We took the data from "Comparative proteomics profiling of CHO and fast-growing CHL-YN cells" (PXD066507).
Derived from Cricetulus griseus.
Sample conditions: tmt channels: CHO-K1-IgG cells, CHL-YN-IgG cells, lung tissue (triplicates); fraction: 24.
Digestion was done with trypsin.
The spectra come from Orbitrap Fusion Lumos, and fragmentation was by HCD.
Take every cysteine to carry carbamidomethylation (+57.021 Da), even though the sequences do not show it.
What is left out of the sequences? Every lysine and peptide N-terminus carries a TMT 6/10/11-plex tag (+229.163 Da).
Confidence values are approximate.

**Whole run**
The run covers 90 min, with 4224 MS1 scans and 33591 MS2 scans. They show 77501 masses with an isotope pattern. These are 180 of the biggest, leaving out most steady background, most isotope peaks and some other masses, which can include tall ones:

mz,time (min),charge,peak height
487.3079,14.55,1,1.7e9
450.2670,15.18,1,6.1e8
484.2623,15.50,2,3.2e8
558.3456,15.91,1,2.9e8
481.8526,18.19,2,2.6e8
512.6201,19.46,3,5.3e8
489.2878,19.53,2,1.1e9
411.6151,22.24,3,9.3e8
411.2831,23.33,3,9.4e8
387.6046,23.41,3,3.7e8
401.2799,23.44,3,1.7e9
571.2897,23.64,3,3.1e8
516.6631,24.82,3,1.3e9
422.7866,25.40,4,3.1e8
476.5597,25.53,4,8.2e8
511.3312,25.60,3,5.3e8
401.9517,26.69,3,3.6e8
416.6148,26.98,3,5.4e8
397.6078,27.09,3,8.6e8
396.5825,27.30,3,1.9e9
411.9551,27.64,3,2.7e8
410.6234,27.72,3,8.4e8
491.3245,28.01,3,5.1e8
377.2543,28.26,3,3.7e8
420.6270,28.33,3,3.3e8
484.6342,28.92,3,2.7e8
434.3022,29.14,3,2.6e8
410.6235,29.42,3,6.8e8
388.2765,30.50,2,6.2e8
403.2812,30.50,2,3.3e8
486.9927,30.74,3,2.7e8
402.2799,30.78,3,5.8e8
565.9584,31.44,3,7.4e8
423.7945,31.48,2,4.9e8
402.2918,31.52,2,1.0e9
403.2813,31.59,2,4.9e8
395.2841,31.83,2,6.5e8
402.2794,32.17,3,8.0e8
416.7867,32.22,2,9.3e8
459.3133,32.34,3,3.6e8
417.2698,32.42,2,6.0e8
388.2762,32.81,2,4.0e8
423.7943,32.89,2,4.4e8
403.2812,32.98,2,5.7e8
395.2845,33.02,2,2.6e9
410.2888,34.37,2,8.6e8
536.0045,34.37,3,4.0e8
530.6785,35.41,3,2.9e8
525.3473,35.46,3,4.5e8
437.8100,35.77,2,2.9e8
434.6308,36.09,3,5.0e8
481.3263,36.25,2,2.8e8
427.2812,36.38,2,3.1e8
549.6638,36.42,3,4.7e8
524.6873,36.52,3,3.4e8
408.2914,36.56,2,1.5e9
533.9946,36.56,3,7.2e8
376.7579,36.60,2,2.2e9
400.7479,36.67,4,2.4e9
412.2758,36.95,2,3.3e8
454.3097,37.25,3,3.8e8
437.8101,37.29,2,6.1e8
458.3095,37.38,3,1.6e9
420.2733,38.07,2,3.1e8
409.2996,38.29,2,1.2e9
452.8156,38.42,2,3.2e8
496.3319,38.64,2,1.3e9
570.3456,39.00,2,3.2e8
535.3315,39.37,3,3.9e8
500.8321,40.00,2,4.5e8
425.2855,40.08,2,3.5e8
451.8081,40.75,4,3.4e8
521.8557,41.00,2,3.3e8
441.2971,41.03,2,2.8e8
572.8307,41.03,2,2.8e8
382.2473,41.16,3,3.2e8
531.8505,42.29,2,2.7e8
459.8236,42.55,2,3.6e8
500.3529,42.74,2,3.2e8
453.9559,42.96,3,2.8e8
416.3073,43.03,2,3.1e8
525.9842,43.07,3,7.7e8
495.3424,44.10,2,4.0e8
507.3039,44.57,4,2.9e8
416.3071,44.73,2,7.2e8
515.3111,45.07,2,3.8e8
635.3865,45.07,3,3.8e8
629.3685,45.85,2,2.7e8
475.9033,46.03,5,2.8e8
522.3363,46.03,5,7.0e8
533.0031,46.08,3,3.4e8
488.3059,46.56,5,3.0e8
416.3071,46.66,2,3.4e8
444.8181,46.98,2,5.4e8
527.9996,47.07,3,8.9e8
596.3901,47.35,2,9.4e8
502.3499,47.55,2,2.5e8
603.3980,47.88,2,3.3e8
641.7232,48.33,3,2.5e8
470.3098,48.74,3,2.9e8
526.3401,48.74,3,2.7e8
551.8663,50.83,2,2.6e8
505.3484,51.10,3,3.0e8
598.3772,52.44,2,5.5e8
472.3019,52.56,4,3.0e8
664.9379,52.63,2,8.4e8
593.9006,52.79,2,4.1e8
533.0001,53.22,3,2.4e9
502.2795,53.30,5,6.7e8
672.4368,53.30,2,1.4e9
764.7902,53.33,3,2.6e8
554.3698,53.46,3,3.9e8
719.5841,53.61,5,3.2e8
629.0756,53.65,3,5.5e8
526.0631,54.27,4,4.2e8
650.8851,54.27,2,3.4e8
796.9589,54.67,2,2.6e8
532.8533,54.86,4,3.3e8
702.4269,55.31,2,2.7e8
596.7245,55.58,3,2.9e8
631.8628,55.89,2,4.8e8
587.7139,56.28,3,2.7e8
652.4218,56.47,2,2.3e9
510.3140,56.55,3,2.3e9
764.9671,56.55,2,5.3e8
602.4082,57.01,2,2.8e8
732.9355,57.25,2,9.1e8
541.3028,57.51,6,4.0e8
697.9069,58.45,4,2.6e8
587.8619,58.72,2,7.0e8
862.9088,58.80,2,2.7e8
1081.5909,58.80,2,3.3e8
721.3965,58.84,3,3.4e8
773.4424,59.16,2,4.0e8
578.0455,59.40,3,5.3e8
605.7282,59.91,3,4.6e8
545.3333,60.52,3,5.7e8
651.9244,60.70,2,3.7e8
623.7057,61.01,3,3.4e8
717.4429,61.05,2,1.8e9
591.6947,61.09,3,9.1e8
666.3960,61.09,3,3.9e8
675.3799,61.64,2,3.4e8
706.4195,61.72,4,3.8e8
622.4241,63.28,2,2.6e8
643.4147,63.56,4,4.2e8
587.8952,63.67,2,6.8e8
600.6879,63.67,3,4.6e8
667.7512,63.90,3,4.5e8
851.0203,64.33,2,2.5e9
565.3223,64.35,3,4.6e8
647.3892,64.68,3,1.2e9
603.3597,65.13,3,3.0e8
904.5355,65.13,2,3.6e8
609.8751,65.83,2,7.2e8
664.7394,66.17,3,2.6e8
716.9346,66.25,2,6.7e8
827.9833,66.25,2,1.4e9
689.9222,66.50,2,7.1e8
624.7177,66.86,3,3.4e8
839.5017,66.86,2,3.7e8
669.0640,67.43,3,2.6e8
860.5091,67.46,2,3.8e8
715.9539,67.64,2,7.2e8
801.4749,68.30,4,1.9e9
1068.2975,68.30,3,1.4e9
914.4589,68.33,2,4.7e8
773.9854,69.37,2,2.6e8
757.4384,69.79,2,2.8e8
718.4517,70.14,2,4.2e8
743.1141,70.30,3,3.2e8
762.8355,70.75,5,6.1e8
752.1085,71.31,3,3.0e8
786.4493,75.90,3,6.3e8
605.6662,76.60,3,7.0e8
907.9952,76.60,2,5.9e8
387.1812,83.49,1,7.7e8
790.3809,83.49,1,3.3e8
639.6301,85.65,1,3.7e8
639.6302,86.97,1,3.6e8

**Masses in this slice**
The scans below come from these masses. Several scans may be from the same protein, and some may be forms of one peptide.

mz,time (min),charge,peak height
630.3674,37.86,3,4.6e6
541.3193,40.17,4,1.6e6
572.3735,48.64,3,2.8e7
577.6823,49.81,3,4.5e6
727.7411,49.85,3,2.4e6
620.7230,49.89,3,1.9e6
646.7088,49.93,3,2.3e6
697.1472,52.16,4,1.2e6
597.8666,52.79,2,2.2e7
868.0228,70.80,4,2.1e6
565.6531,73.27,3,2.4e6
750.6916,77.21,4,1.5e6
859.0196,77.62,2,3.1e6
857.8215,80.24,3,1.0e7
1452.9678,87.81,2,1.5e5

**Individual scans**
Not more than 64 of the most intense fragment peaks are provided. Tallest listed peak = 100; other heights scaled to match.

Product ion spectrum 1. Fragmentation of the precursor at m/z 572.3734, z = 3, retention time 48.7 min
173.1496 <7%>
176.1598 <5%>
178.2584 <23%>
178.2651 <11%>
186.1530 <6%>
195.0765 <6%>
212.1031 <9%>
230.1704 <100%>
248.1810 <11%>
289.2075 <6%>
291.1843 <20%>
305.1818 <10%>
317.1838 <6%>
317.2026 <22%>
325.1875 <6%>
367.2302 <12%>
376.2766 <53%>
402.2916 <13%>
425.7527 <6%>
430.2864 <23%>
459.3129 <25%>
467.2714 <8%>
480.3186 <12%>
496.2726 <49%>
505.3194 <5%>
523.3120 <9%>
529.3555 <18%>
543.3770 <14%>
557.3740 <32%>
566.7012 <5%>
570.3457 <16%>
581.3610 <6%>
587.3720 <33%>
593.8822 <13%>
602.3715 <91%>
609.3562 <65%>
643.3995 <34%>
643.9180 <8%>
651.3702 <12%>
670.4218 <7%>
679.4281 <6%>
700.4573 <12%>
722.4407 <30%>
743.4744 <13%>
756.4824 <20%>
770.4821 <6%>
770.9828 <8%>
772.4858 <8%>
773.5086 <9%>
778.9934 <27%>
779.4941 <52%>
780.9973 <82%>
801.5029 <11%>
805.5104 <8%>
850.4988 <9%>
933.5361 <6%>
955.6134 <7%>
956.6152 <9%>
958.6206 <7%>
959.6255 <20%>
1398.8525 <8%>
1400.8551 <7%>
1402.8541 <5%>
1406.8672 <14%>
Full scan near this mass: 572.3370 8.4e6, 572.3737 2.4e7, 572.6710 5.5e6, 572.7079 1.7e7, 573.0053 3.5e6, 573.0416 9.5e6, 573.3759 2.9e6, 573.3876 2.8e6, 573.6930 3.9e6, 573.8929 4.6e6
Identified fragments: 230.1704 cleaved tag | 289.2075 a1 | 317.2026 b1 | 376.2766 y1 | 402.2916 a2 | 430.2864 b2 | 480.3186 y4(2+) | 505.3194 y2 | 529.3555 b3 | 557.3740 b6(2+) | 566.7012 p-NH3(3+) | 593.8822 y6(2+) | 602.3715 y3 | 643.3995 b4 | 670.4218 b8(2+) | 756.4824 b5 | 959.6255 y4
Matches:
#1 SIVNIKPEK 99%
Source protein: Hsp90 co-chaperone Cdc37 (Cdc37, A0A9J7GWX8)

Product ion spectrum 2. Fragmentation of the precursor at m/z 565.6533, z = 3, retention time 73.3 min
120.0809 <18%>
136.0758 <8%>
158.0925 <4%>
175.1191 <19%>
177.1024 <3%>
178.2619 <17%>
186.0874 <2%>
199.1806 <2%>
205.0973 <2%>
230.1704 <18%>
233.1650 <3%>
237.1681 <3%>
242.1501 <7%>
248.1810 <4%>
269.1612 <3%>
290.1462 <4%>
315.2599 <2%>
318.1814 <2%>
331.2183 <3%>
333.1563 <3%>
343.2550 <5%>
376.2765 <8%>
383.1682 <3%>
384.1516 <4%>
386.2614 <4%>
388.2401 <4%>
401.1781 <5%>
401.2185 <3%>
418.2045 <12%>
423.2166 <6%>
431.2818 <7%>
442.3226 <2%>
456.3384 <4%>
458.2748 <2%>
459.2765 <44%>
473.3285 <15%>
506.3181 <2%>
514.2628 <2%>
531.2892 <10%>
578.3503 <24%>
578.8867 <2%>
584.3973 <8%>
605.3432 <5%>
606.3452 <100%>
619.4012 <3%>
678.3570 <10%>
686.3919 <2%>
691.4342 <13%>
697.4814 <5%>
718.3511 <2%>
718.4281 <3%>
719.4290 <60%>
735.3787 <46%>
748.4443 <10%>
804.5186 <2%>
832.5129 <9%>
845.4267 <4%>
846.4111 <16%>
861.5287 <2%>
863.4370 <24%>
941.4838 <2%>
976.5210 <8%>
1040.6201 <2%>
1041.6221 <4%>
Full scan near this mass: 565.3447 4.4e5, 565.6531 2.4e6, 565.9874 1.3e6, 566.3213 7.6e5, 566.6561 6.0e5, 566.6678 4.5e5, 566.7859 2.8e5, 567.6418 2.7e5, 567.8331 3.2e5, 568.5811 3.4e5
Identified fragments: 120.0809 F immonium | 158.0925 y1-NH3 | 175.1191 y1 | 177.1024 int(GF-CO) | 186.0874 int(QG) | 205.0973 int(GF) | 230.1704 cleaved tag | 242.1501 int(LQ) | 290.1462 y2 | 318.1814 int(GFI) | 331.2183 b1 | 333.1563 int(QGF) | 388.2401 b2 | 401.1781 y3-NH3 | 418.2045 y3 | 423.2166 y7-H2O(2+) | 431.2818 a3 | 459.2765 b3 | 514.2628 y4-NH3 | 531.2892 y4 | 578.3503 a4 | 606.3452 b4 | 678.3570 y5 | 691.4342 a5 | 718.3511 y6-NH3 | 719.4290 b5 | 735.3787 y6 | 804.5186 a6 | 832.5129 b6 | 845.4267 y7-H2O | 846.4111 y7-NH3 | 863.4370 y7 | 976.5210 y8
Matches:
#1 TGAFLLQGFIQDR 99%
Source protein: Apoptosis regulator BAX (H671_6g15970, A0A061HYX3)

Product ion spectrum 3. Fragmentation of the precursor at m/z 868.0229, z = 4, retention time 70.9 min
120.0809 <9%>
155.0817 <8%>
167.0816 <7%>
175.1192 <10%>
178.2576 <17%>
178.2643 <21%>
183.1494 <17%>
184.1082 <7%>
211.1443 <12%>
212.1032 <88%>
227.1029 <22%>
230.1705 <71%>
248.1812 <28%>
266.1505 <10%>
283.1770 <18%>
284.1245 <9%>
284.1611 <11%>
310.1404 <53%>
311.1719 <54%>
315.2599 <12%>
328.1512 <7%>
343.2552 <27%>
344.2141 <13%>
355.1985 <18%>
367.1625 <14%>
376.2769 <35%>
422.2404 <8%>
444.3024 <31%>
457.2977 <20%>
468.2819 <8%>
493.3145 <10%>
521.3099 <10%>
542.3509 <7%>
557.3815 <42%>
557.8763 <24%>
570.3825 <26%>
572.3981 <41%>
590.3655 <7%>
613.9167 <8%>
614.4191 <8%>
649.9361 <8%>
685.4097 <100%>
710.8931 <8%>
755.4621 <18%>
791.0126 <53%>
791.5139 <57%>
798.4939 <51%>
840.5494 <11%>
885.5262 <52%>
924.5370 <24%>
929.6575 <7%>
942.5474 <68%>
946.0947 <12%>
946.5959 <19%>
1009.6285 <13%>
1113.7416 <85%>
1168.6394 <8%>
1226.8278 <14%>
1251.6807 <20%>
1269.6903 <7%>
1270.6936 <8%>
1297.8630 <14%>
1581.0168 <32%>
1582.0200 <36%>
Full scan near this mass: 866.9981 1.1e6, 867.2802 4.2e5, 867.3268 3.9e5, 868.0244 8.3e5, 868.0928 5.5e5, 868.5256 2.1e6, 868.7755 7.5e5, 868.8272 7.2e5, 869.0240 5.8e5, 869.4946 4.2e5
Identified fragments: 155.0817 int(GP) | 183.1494 int(PL-CO) | 184.1082 int(PN-CO) | 211.1443 int(PL) | 212.1032 int(PN) | 227.1029 int(PE) | 230.1705 cleaved tag | 266.1505 int(VPS-H2O) | 284.1245 int(GPE) | 284.1611 int(VPS) | 310.1404 int(PET-H2O) | 311.1719 int(PNV) | 328.1512 int(PET) | 344.2141 b1 | 355.1985 int(ISGP) | 376.2769 y1 | 422.2404 int(PLPN) | 457.2977 b2 | 468.2819 int(PSVAL) | 521.3099 int(PLPNV) | 542.3509 int(PSK) | 570.3825 b3 | 572.3981 y3 | 613.9167 y7(2+) | 614.4191 y7(2+) isotope | 685.4097 b4 | 791.0126 y11(2+) | 791.5139 y11(2+) isotope | 798.4939 b5 | 840.5494 y12(2+) | 885.5262 b6 | 924.5370 b7-H2O | 929.6575 y4 | 942.5474 b7 | 946.0947 y14(2+) | 946.5959 y14(2+) isotope | 1113.7416 y6 | 1168.6394 b9 | 1226.8278 y7 | 1251.6807 b10-H2O | 1269.6903 b10 | 1270.6936 b10 isotope | 1297.8630 y8 | 1581.0168 y11 | 1582.0200 y11 isotope
Matches:
#1 NLLDISGPETVPLPNVPSVALPSKPVK 99%
Source protein: Charged multivesicular body protein 4B (Chmp4b, A0A3L7HDT3)

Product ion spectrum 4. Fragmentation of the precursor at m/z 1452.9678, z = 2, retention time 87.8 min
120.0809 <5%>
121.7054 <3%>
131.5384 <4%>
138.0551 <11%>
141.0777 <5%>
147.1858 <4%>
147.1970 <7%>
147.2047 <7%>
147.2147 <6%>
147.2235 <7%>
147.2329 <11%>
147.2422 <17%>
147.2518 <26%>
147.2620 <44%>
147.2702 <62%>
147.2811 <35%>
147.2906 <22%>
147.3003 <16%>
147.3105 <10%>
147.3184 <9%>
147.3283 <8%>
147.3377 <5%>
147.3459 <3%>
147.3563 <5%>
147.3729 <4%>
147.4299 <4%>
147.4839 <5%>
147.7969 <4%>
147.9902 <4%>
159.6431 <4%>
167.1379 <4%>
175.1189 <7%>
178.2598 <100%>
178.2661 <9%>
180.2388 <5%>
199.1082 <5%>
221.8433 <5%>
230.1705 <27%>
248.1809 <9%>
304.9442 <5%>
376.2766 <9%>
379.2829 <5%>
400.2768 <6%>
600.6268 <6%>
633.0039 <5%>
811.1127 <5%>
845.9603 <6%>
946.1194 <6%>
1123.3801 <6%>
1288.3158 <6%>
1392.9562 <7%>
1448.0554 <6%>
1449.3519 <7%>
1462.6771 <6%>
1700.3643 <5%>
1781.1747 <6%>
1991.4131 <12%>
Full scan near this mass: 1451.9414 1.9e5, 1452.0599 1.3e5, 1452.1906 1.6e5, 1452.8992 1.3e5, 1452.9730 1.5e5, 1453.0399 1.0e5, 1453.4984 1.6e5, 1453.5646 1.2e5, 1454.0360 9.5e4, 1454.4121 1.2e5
Identified fragments: nothing assigned
Matches: unidentified

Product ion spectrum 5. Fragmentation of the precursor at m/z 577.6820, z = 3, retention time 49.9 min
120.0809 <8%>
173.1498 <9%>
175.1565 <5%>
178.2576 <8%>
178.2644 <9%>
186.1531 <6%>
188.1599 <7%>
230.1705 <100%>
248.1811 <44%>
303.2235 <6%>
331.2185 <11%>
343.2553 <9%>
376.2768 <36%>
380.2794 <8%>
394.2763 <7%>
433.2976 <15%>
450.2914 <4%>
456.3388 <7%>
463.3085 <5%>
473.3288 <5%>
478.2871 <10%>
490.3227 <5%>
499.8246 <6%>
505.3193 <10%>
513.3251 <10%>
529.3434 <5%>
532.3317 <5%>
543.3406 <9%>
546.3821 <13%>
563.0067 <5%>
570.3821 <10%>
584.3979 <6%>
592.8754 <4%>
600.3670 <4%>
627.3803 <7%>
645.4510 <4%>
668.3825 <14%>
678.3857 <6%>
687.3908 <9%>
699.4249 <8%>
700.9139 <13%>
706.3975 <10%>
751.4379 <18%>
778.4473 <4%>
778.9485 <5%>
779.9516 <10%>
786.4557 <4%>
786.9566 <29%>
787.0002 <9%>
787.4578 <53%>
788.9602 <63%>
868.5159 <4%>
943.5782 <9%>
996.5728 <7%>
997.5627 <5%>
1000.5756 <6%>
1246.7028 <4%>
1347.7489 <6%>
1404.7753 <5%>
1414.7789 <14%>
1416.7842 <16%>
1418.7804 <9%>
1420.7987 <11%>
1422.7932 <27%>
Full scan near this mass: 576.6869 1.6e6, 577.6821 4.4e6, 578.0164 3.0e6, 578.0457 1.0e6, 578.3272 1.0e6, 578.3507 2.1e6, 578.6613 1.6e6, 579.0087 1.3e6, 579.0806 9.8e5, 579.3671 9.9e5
Identified fragments: 120.0809 F immonium | 230.1705 cleaved tag | 303.2235 a1 | 331.2185 b1 | 376.2768 y1 | 450.2914 a2 | 478.2871 b2 | 505.3193 y2 | 513.3251 y4(2+) | 532.3317 b5(2+) | 627.3803 y6(2+) | 668.3825 y3 | 678.3857 b7(2+) | 700.9139 y7(2+) | 706.3975 b4
Matches:
#1 TFVEKYEK 99%
Source protein: Hsp90 co-chaperone Cdc37 (Cdc37, A0A9J7GWX8)

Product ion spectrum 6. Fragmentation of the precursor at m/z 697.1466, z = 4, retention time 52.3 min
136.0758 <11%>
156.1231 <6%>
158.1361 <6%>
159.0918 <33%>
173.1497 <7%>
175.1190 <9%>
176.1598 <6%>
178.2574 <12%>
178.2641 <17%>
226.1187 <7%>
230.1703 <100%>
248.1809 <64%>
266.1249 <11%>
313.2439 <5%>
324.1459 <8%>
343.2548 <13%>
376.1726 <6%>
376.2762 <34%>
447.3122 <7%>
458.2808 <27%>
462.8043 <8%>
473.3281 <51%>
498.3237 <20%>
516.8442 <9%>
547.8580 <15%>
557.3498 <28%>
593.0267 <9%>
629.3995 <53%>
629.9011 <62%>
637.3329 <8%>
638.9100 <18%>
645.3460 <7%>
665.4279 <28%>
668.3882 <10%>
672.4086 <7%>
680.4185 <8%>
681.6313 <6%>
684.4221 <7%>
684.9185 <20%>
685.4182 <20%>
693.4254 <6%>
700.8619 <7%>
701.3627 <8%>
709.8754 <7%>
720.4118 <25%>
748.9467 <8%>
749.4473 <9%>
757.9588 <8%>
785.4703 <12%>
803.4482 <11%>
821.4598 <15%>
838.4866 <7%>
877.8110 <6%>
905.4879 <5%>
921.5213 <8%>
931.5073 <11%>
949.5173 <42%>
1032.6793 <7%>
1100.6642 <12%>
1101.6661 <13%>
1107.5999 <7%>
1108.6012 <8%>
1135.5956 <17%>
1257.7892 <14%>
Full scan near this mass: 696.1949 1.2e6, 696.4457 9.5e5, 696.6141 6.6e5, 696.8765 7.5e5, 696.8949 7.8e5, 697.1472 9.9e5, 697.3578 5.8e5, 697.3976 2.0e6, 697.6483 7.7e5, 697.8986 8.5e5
Identified fragments: 136.0758 Y immonium | 159.0918 W immonium | 226.1187 int(QP) | 230.1703 cleaved tag | 266.1249 int(HQ) | 324.1459 int(WH) | 343.2548 b1 | 376.2762 y1 | 458.2808 b2 | 473.3281 y2 | 516.8442 y5(2+) | 557.3498 b3 | 629.3995 y7(2+) | 629.9011 y7(2+) isotope | 684.4221 y8-H2O(2+) | 684.9185 y8-NH3(2+) | 685.4182 y8-NH3(2+) isotope | 693.4254 y8(2+) | 700.8619 b9(2+) | 701.3627 b9(2+) isotope | 720.4118 b4 | 748.9467 y9-NH3(2+) | 749.4473 y9-NH3(2+) isotope | 785.4703 int(PQTTK) | 803.4482 b5-H2O | 821.4598 b5 | 921.5213 a6 | 931.5073 b6-H2O | 949.5173 b6 | 1032.6793 y5 | 1107.5999 a7 | 1108.6012 a7 isotope | 1135.5956 b7 | 1257.7892 y7
Matches:
#1 LDVYTQWHQQPQTTKPK 99%
Source protein: Palladin (LOC100762600, A0A8C2QF18)

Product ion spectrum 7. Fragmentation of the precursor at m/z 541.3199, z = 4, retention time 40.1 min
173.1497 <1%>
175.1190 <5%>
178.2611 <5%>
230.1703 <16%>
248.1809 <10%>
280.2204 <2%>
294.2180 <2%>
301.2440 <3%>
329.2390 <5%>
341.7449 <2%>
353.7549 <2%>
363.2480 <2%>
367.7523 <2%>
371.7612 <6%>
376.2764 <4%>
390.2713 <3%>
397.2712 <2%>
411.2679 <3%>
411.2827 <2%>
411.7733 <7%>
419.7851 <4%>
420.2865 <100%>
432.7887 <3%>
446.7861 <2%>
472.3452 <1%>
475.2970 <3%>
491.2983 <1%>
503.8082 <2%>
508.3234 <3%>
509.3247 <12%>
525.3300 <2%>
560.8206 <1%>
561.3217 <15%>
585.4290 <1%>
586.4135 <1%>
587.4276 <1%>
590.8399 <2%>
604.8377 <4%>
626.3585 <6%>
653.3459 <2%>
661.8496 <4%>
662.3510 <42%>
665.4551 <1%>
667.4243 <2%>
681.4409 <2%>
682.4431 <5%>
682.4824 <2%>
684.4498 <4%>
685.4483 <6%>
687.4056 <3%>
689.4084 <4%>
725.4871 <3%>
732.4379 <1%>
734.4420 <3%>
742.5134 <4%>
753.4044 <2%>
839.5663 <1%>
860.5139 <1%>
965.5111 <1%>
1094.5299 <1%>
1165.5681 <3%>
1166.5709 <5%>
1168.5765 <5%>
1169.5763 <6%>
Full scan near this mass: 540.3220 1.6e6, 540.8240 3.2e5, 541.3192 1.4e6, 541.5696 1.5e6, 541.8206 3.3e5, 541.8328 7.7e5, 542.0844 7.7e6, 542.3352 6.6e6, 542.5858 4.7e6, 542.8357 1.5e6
Identified fragments: 175.1190 y1 | 230.1703 cleaved tag | 294.2180 b1(2+) | 363.2480 y4-NH3(2+) | 367.7523 b2(2+) | 371.7612 y4(2+) | 411.2679 b3(2+) | 411.7733 y5-NH3(2+) | 420.2865 y5(2+) | 446.7861 b4(2+) | 475.2970 b5(2+) | 503.8082 b6(2+) | 561.3217 b7(2+) | 587.4276 b1 | 604.8377 b8(2+) | 653.3459 b9-H2O(2+) | 662.3510 b9(2+) | 665.4551 int(PPLK) | 725.4871 y4-NH3 | 742.5134 y4 | 839.5663 y5
Matches:
#1 KFSAGGDSDPPLKR 99%
Source protein: Zinc finger CCCH domain-containing protein 11A isoform X4 (Zc3h11a, A0A9J7GXN8)

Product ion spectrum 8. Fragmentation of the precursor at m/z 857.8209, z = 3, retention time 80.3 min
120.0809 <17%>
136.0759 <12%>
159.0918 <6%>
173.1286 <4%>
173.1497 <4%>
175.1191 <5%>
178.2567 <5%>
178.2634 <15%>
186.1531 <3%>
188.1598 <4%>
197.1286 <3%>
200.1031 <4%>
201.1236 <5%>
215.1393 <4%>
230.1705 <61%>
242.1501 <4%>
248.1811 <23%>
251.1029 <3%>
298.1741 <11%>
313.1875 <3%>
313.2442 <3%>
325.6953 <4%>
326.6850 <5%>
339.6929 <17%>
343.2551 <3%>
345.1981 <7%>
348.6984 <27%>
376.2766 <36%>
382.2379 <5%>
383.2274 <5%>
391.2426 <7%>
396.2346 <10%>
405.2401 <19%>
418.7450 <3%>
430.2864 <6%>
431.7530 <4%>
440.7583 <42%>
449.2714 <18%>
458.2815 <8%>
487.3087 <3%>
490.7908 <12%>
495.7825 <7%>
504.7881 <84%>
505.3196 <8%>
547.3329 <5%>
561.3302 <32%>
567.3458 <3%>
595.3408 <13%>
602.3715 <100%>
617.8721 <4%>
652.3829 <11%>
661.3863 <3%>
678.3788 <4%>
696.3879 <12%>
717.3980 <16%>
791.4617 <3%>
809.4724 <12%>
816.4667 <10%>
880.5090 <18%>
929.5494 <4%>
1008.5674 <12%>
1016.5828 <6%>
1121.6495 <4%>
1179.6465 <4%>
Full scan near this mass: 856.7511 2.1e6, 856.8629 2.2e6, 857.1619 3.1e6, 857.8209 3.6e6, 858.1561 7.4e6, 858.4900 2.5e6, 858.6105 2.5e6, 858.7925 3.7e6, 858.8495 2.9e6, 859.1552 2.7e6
Identified fragments: 136.0759 Y immonium | 173.1286 int(IS-CO) | 197.1286 int(TL-H2O) | 200.1031 int(AQ) | 201.1236 int(IS) | 215.1393 int(TL) | 230.1705 cleaved tag | 242.1501 int(QL) | 251.1029 int(YS) | 298.1741 b3(2+) | 313.1875 int(LAQ) | 339.6929 b4-H2O(2+) | 345.1981 b1 | 348.6984 b4(2+) | 376.2766 y1 | 396.2346 b5-H2O(2+) | 405.2401 b5(2+) | 430.2864 a2 | 431.7530 b6-H2O(2+) | 440.7583 b6(2+) | 458.2815 b2 | 487.3087 y2-H2O | 495.7825 b7-H2O(2+) | 504.7881 b7(2+) | 505.3196 y2 | 561.3302 b8(2+) | 567.3458 a3 | 595.3408 b3 | 602.3715 y3 | 617.8721 b9(2+) | 652.3829 b10-H2O(2+) | 661.3863 b10(2+) | 678.3788 b4-H2O | 696.3879 b4 | 717.3980 y4 | 791.4617 b5-H2O | 809.4724 b5 | 816.4667 y5 | 880.5090 b6 | 929.5494 y6 | 1008.5674 b7 | 1016.5828 y7 | 1121.6495 b8 | 1179.6465 y8
Matches:
#1 DIHTLAQLISAYSLVDPEK 99%
Source protein: Signal recognition particle subunit SRP72 (Srp72, A0A061IR05)

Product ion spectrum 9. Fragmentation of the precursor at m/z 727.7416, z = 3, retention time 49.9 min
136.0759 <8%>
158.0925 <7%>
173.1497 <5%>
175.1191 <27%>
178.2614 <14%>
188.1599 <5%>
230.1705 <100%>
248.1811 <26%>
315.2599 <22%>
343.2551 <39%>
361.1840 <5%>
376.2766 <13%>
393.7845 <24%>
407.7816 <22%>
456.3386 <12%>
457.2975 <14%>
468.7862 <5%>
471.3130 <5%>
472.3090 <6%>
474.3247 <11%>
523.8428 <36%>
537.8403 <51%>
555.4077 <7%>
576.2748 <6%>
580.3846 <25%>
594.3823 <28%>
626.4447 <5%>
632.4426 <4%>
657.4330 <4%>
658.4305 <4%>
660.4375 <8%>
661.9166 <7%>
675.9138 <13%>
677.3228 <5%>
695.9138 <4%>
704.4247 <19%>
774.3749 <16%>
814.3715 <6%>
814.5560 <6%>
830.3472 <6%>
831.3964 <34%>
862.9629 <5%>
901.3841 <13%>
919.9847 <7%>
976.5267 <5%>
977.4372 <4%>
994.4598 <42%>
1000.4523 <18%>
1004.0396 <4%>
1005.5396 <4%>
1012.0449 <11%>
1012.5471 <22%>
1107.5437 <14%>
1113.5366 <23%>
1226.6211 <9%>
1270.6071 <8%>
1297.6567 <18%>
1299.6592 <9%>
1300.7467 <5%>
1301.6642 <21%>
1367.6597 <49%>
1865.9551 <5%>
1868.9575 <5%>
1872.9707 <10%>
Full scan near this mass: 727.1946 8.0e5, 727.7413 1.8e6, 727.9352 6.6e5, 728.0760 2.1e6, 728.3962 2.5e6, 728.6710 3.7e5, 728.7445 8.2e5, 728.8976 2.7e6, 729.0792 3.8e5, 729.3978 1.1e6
Identified fragments: 136.0759 Y immonium | 158.0925 y1-NH3 | 175.1191 y1 | 230.1705 cleaved tag | 315.2599 a1 | 343.2551 b1 | 361.1840 y3 | 407.7816 b3(2+) | 457.2975 b2 | 472.3090 int(NK) | 537.8403 b5(2+) | 576.2748 y5 | 594.3823 b6(2+) | 675.9138 b7(2+) | 677.3228 y6 | 695.9138 b8-NH3(2+) | 704.4247 b8(2+) | 774.3749 y7 | 814.3715 y8-NH3 | 814.5560 b3 | 831.3964 y8 | 862.9629 y13(2+) | 919.9847 y14(2+) | 977.4372 y9-NH3 | 994.4598 y9 | 1107.5437 y10 | 1270.6071 y11 | 1367.6597 y12
Matches:
#1 LNKPYIYGPTSQGER 99%
Source protein: General transcription and DNA repair factor IIH helicase/translocase subunit XPB (I79_011220, G3HKJ3)
Probable second peptide in the scan: LIVAGTSCYSR [z=2] - 456.3386 b2 | 555.4077 b3 | 626.4447 b4 | 830.3472 y7 | 901.3841 y8 | 1000.4523 y9 | 1113.5366 y10

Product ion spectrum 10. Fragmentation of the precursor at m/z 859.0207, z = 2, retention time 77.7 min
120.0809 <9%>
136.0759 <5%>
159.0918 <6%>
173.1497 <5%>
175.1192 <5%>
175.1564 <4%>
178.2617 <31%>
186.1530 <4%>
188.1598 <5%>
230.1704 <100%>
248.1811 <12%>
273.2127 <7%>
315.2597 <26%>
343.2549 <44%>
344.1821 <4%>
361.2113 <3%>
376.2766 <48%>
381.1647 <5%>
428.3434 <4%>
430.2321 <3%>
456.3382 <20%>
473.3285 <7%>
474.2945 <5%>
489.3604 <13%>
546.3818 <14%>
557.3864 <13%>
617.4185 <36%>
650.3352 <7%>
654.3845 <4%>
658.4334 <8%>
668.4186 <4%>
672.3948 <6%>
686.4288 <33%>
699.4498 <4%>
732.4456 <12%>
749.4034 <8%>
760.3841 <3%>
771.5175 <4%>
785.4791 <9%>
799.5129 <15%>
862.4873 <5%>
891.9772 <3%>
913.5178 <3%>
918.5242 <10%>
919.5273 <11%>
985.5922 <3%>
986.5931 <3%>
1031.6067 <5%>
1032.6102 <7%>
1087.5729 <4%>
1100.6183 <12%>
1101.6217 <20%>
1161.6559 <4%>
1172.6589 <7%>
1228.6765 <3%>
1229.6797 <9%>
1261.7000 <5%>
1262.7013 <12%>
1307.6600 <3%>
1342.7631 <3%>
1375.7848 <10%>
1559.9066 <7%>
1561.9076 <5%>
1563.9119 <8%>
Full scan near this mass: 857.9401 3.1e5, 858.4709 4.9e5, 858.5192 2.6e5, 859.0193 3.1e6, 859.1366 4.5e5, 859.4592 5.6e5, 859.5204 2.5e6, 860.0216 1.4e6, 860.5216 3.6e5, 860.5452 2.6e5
Identified fragments: 159.0918 W immonium | 230.1704 cleaved tag | 315.2597 a1 | 343.2549 b1 | 344.1821 int(ITE) | 376.2766 y1 | 428.3434 a2 | 456.3382 b2 | 489.3604 y2 | 546.3818 y3 | 557.3864 b3 | 617.4185 y4 | 658.4334 a4 | 668.4186 b4-H2O | 686.4288 b4 | 732.4456 y5 | 771.5175 a5 | 799.5129 b5 | 918.5242 y6 | 919.5273 y6 isotope | 985.5922 b6 | 986.5931 b6 isotope | 1031.6067 y7 | 1100.6183 b7 | 1228.6765 b9 | 1261.7000 y9
Matches:
#1 IITELWDAGIK 99%
Source protein: histidine--tRNA ligase (Hars2, A0A8C2LW71)
Probable second peptide in the scan: MLPTIIADNAGYDSADLVAQLR [z=3] - 175.1192 y1 | 474.2945 b2 | 672.3948 b4 | 699.4498 y6 | 785.4791 b5 | 1087.5729 y10 | 1307.6600 y12

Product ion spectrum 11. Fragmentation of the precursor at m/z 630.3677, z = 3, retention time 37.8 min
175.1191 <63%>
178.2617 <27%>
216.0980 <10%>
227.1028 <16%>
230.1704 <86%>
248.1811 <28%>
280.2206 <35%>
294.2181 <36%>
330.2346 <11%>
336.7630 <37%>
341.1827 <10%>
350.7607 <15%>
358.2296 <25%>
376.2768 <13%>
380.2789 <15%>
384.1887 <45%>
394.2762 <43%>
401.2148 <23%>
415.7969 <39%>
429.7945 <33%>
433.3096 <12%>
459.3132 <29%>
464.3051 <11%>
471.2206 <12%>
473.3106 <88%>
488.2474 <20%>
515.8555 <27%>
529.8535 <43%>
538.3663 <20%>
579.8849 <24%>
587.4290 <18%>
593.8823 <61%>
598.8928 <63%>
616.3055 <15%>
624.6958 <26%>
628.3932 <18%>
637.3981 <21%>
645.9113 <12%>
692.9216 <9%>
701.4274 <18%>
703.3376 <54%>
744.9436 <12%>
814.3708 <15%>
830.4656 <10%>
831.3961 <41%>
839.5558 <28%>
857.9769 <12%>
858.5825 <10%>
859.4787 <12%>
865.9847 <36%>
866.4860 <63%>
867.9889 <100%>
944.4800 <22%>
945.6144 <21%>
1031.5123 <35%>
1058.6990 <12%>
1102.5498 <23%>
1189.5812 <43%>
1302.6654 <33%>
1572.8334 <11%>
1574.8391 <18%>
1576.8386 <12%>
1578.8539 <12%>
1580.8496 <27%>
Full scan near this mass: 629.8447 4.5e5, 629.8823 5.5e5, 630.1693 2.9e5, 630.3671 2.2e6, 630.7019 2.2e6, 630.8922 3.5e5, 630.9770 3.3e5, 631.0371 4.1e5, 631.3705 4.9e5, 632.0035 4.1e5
Identified fragments: 175.1191 y1 | 216.0980 int(QS) | 227.1028 int(PE) | 230.1704 cleaved tag | 294.2181 b1(2+) | 350.7607 b2(2+) | 384.1887 y3-NH3 | 394.2762 b3(2+) | 401.2148 y3 | 429.7945 b4(2+) | 464.3051 b5-H2O(2+) | 471.2206 y4-NH3 | 473.3106 b5(2+) | 488.2474 y4 | 529.8535 b6(2+) | 587.4290 b1 | 593.8823 b7(2+) | 616.3055 y5 | 624.6958 p-NH3(3+) | 628.3932 b8-H2O(2+) | 637.3981 b8(2+) | 701.4274 b9(2+) | 703.3376 y6 | 744.9436 b10(2+) | 814.3708 y7-NH3 | 831.3961 y7 | 858.5825 b4 | 944.4800 y8 | 945.6144 b5 | 1031.5123 y9 | 1058.6990 b6 | 1102.5498 y10 | 1189.5812 y11 | 1302.6654 y12
Matches:
#1 KISASLQSQSPER 99%
Source protein: Signal recognition particle subunit SRP72 (Srp72, A0A061IR05)

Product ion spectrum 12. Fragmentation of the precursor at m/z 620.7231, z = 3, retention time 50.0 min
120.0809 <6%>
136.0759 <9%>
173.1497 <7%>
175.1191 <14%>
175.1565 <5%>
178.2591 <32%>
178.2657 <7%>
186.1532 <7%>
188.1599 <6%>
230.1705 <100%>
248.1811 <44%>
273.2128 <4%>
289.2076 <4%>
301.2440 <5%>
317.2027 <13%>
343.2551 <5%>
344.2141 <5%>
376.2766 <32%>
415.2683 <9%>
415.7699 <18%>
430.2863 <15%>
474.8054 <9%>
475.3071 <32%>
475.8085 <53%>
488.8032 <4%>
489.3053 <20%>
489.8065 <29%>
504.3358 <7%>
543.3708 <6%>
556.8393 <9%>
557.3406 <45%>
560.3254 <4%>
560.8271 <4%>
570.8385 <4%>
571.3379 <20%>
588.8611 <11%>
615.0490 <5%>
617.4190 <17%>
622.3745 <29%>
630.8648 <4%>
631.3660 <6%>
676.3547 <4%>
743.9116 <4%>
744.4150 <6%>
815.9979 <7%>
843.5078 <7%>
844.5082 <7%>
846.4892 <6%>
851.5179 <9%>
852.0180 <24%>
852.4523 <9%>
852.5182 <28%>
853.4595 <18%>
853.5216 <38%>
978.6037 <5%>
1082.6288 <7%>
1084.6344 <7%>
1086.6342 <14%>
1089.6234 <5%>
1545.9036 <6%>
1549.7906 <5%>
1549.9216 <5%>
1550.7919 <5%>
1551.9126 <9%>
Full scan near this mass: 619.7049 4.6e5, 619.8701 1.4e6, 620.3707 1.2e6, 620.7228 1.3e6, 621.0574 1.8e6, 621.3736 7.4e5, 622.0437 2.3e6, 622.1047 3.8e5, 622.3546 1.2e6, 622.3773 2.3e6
Identified fragments: 230.1705 cleaved tag | 289.2076 a1 | 317.2027 b1 | 376.2766 y1 | 430.2863 b2 | 504.3358 y2 | 543.3708 b3 | 615.0490 p-NH3(3+) | 617.4190 y3 | 622.3745 b7(2+) | 846.4892 y5
Matches:
#1 SLINKNDLQK 90%
Source protein: Inositol polyphosphate 5-phosphatase OCRL (H671_xg20533, A0A061HXJ6)

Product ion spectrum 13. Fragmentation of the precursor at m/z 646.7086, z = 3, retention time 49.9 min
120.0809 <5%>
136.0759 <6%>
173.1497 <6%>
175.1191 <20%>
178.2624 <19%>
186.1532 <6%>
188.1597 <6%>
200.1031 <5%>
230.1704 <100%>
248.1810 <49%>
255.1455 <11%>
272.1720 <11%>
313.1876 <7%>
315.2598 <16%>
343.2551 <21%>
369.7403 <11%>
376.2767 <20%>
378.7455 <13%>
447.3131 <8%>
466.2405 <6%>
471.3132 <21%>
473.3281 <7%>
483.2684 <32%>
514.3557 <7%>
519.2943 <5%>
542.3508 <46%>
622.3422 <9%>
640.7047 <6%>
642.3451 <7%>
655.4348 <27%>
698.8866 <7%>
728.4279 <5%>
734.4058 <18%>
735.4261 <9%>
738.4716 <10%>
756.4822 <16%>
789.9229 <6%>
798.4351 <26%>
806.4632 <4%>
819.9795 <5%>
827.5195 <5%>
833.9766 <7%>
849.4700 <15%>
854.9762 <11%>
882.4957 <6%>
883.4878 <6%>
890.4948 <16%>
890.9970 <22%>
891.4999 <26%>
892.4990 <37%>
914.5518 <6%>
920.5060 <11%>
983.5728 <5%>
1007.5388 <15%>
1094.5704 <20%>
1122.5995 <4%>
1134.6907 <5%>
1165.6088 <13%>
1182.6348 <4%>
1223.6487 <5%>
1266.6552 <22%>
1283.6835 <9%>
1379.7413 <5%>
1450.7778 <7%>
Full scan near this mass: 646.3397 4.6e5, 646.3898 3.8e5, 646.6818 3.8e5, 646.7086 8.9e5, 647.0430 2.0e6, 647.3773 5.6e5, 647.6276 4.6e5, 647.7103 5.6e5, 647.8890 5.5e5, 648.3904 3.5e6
Identified fragments: 175.1191 y1 | 200.1031 int(QA) | 230.1704 cleaved tag | 255.1455 y2-NH3 | 272.1720 y2 | 313.1876 int(QAI) | 315.2598 a1 | 343.2551 b1 | 466.2405 y4-NH3 | 471.3132 b2 | 483.2684 y4 | 514.3557 a3 | 542.3508 b3 | 622.3422 y5-NH3 | 640.7047 p-H2O(3+) | 642.3451 y12(2+) | 655.4348 b4 | 698.8866 y13(2+) | 728.4279 b12(2+) | 734.4058 y14(2+) | 735.4261 y6-NH3 | 738.4716 b5-H2O | 756.4822 b5 | 789.9229 y15-NH3(2+) | 798.4351 y15(2+) | 827.5195 b6 | 833.9766 b14(2+) | 849.4700 y7-NH3 | 882.4957 b15(2+) | 914.5518 b7 | 920.5060 y8-NH3 | 983.5728 b8-H2O | 1007.5388 y9-NH3 | 1094.5704 y10-NH3 | 1165.6088 y11-NH3 | 1182.6348 y11 | 1266.6552 y12-NH3 | 1283.6835 y12 | 1379.7413 y13-NH3 | 1450.7778 y14-NH3
Matches:
#1 LQAITASSANLRPNPR 99%
Source protein: [histone H3]-dimethyl-L-lysine(36) demethylase (Kdm2a, A0A8C2QNV8)

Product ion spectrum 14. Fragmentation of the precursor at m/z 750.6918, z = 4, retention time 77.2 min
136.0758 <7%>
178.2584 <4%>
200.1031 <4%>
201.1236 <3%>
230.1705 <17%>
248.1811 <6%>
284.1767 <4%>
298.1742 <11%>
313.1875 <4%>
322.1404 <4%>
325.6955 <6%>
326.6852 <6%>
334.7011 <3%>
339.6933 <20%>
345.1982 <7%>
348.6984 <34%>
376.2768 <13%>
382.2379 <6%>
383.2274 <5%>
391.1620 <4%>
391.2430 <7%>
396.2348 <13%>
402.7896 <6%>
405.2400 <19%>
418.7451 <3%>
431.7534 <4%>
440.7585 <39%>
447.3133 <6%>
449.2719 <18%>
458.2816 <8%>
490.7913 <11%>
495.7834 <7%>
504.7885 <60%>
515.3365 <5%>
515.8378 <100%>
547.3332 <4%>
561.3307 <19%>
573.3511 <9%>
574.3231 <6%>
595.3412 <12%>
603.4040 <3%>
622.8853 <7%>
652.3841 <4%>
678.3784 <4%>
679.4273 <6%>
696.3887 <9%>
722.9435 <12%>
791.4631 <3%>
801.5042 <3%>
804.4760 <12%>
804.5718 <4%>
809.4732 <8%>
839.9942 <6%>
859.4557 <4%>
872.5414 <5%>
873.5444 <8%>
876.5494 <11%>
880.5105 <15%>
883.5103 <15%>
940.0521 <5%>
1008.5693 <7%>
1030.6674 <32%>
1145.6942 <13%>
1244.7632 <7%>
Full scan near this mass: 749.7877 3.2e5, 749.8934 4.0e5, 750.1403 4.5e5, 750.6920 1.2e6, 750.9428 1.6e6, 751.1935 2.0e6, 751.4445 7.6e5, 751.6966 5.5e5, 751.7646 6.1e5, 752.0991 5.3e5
Compared with scan 8, the neutral mass is about 428.30 Da heavier. The peaks in common include that scan's b5, b5(2+), b6, b6(2+), b7, b7(2+), b8(2+) and y1. Moved by the same mass: scan 8's y3 to 1030.6674 (y5 here), y4 to 1145.6942 (y6 here), y5 to 1244.7632 (y7 here).
Identified fragments: 136.0758 Y immonium | 200.1031 int(AQ) | 201.1236 int(IS) | 230.1705 cleaved tag | 298.1742 b3(2+) | 313.1875 int(LAQ) | 322.1404 int(SAY) | 339.6933 b4-H2O(2+) | 345.1982 b1 | 348.6984 b4(2+) | 376.2768 y1 | 396.2348 b5-H2O(2+) | 402.7896 y3(2+) | 405.2400 b5(2+) | 431.7534 b6-H2O(2+) | 440.7585 b6(2+) | 447.3133 y2 | 458.2816 b2 | 495.7834 b7-H2O(2+) | 504.7885 b7(2+) | 515.8378 y5(2+) | 561.3307 b8(2+) | 573.3511 y6(2+) | 595.3412 b3 | 622.8853 y7(2+) | 652.3841 b10-H2O(2+) | 678.3784 b4-H2O | 679.4273 y8(2+) | 696.3887 b4 | 722.9435 y9(2+) | 791.4631 b5-H2O | 804.4760 y10(2+) | 804.5718 y3 | 809.4732 b5 | 839.9942 y11(2+) | 880.5105 b6 | 883.5103 y12(2+) | 940.0521 y13(2+) | 1008.5693 b7 | 1030.6674 y5 | 1145.6942 y6 | 1244.7632 y7
Matches:
#1 DIHTLAQLISAYSLVDPEKAK 99%
Source protein: Signal recognition particle subunit SRP72 (Srp72, A0A061IR05)

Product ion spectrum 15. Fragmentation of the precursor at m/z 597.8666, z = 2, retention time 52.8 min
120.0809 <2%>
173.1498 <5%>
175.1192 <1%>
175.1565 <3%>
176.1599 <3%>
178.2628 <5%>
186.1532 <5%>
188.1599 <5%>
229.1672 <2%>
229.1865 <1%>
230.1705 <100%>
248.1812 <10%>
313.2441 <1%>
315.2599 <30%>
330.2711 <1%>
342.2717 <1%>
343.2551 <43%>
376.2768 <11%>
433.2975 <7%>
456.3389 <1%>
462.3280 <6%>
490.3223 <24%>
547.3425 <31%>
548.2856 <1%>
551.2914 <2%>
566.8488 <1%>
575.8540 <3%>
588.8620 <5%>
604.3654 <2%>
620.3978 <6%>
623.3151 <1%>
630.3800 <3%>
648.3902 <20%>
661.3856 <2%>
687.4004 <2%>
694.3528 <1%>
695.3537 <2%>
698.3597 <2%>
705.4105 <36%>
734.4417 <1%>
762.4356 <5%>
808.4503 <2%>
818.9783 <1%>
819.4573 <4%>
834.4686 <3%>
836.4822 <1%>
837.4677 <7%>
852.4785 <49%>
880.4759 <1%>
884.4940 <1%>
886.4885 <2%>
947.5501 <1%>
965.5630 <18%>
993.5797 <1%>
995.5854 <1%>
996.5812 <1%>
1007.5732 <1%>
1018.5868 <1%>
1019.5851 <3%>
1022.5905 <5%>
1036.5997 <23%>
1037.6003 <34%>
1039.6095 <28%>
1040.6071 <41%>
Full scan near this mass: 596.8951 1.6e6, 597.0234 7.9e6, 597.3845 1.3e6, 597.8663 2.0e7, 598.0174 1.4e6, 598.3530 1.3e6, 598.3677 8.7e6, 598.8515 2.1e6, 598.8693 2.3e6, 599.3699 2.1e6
Identified fragments: 120.0809 F immonium | 230.1705 cleaved tag | 315.2599 a1 | 343.2551 b1 | 376.2768 y1 | 433.2975 y2 | 462.3280 a2 | 490.3223 b2 | 547.3425 b3 | 588.8620 p-H2O(2+) | 620.3978 a4 | 630.3800 b4-H2O | 648.3902 b4 | 687.4004 b5-H2O | 705.4105 b5 | 734.4417 a6 | 762.4356 b6 | 819.4573 b7 | 834.4686 y7-H2O | 852.4785 y7
Matches:
#1 LFGTGGGK 99%
Source protein: Charged multivesicular body protein 4B (Chmp4b, A0A3L7HDT3)

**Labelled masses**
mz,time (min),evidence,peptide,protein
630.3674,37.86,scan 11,KISASLQSQSPER,Srp72
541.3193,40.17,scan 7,KFSAGGDSDPPLKR,Zc3h11a
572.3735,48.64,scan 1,SIVNIKPEK,Cdc37
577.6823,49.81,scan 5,TFVEKYEK,Cdc37
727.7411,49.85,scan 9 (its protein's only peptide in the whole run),LNKPYIYGPTSQGER,General transcription and DNA repair factor IIH helicase/translocase subunit XPB (G3HKJ3) (rests on one peptide)
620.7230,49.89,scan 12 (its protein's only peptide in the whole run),SLINKNDLQK,Inositol polyphosphate 5-phosphatase OCRL (A0A061HXJ6) (rests on one peptide)
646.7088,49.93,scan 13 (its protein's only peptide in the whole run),LQAITASSANLRPNPR,Kdm2a (rests on one peptide)
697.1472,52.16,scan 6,LDVYTQWHQQPQTTKPK,Palladin (A0A8C2QF18)
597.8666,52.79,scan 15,LFGTGGGK,Chmp4b
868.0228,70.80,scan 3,NLLDISGPETVPLPNVPSVALPSKPVK,Chmp4b
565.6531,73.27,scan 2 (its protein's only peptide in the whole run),TGAFLLQGFIQDR,Apoptosis regulator BAX (A0A061HYX3) (rests on one peptide)
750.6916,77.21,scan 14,DIHTLAQLISAYSLVDPEKAK,Srp72
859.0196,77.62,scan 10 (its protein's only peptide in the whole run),IITELWDAGIK,Hars2 (rests on one peptide)
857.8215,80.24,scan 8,DIHTLAQLISAYSLVDPEK,Srp72
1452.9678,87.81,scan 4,unknown,-

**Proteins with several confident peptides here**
- Scans 1 and 5: 2 peptides of Hsp90 co-chaperone Cdc37 (Cdc37, A0A9J7GWX8). These scans cover residues 177-185 and 200-207 of its 428 residues.
- Scans 3 and 15: 2 peptides of Charged multivesicular body protein 4B (Chmp4b, A0A3L7HDT3). These scans cover residues 7-14 and 179-205 of its 224 residues.
- Scans 8, 11 and 14: 3 peptides of Signal recognition particle subunit SRP72 (Srp72, A0A061IR05). These scans cover residues 325-337 and 480-500 of its 671 residues.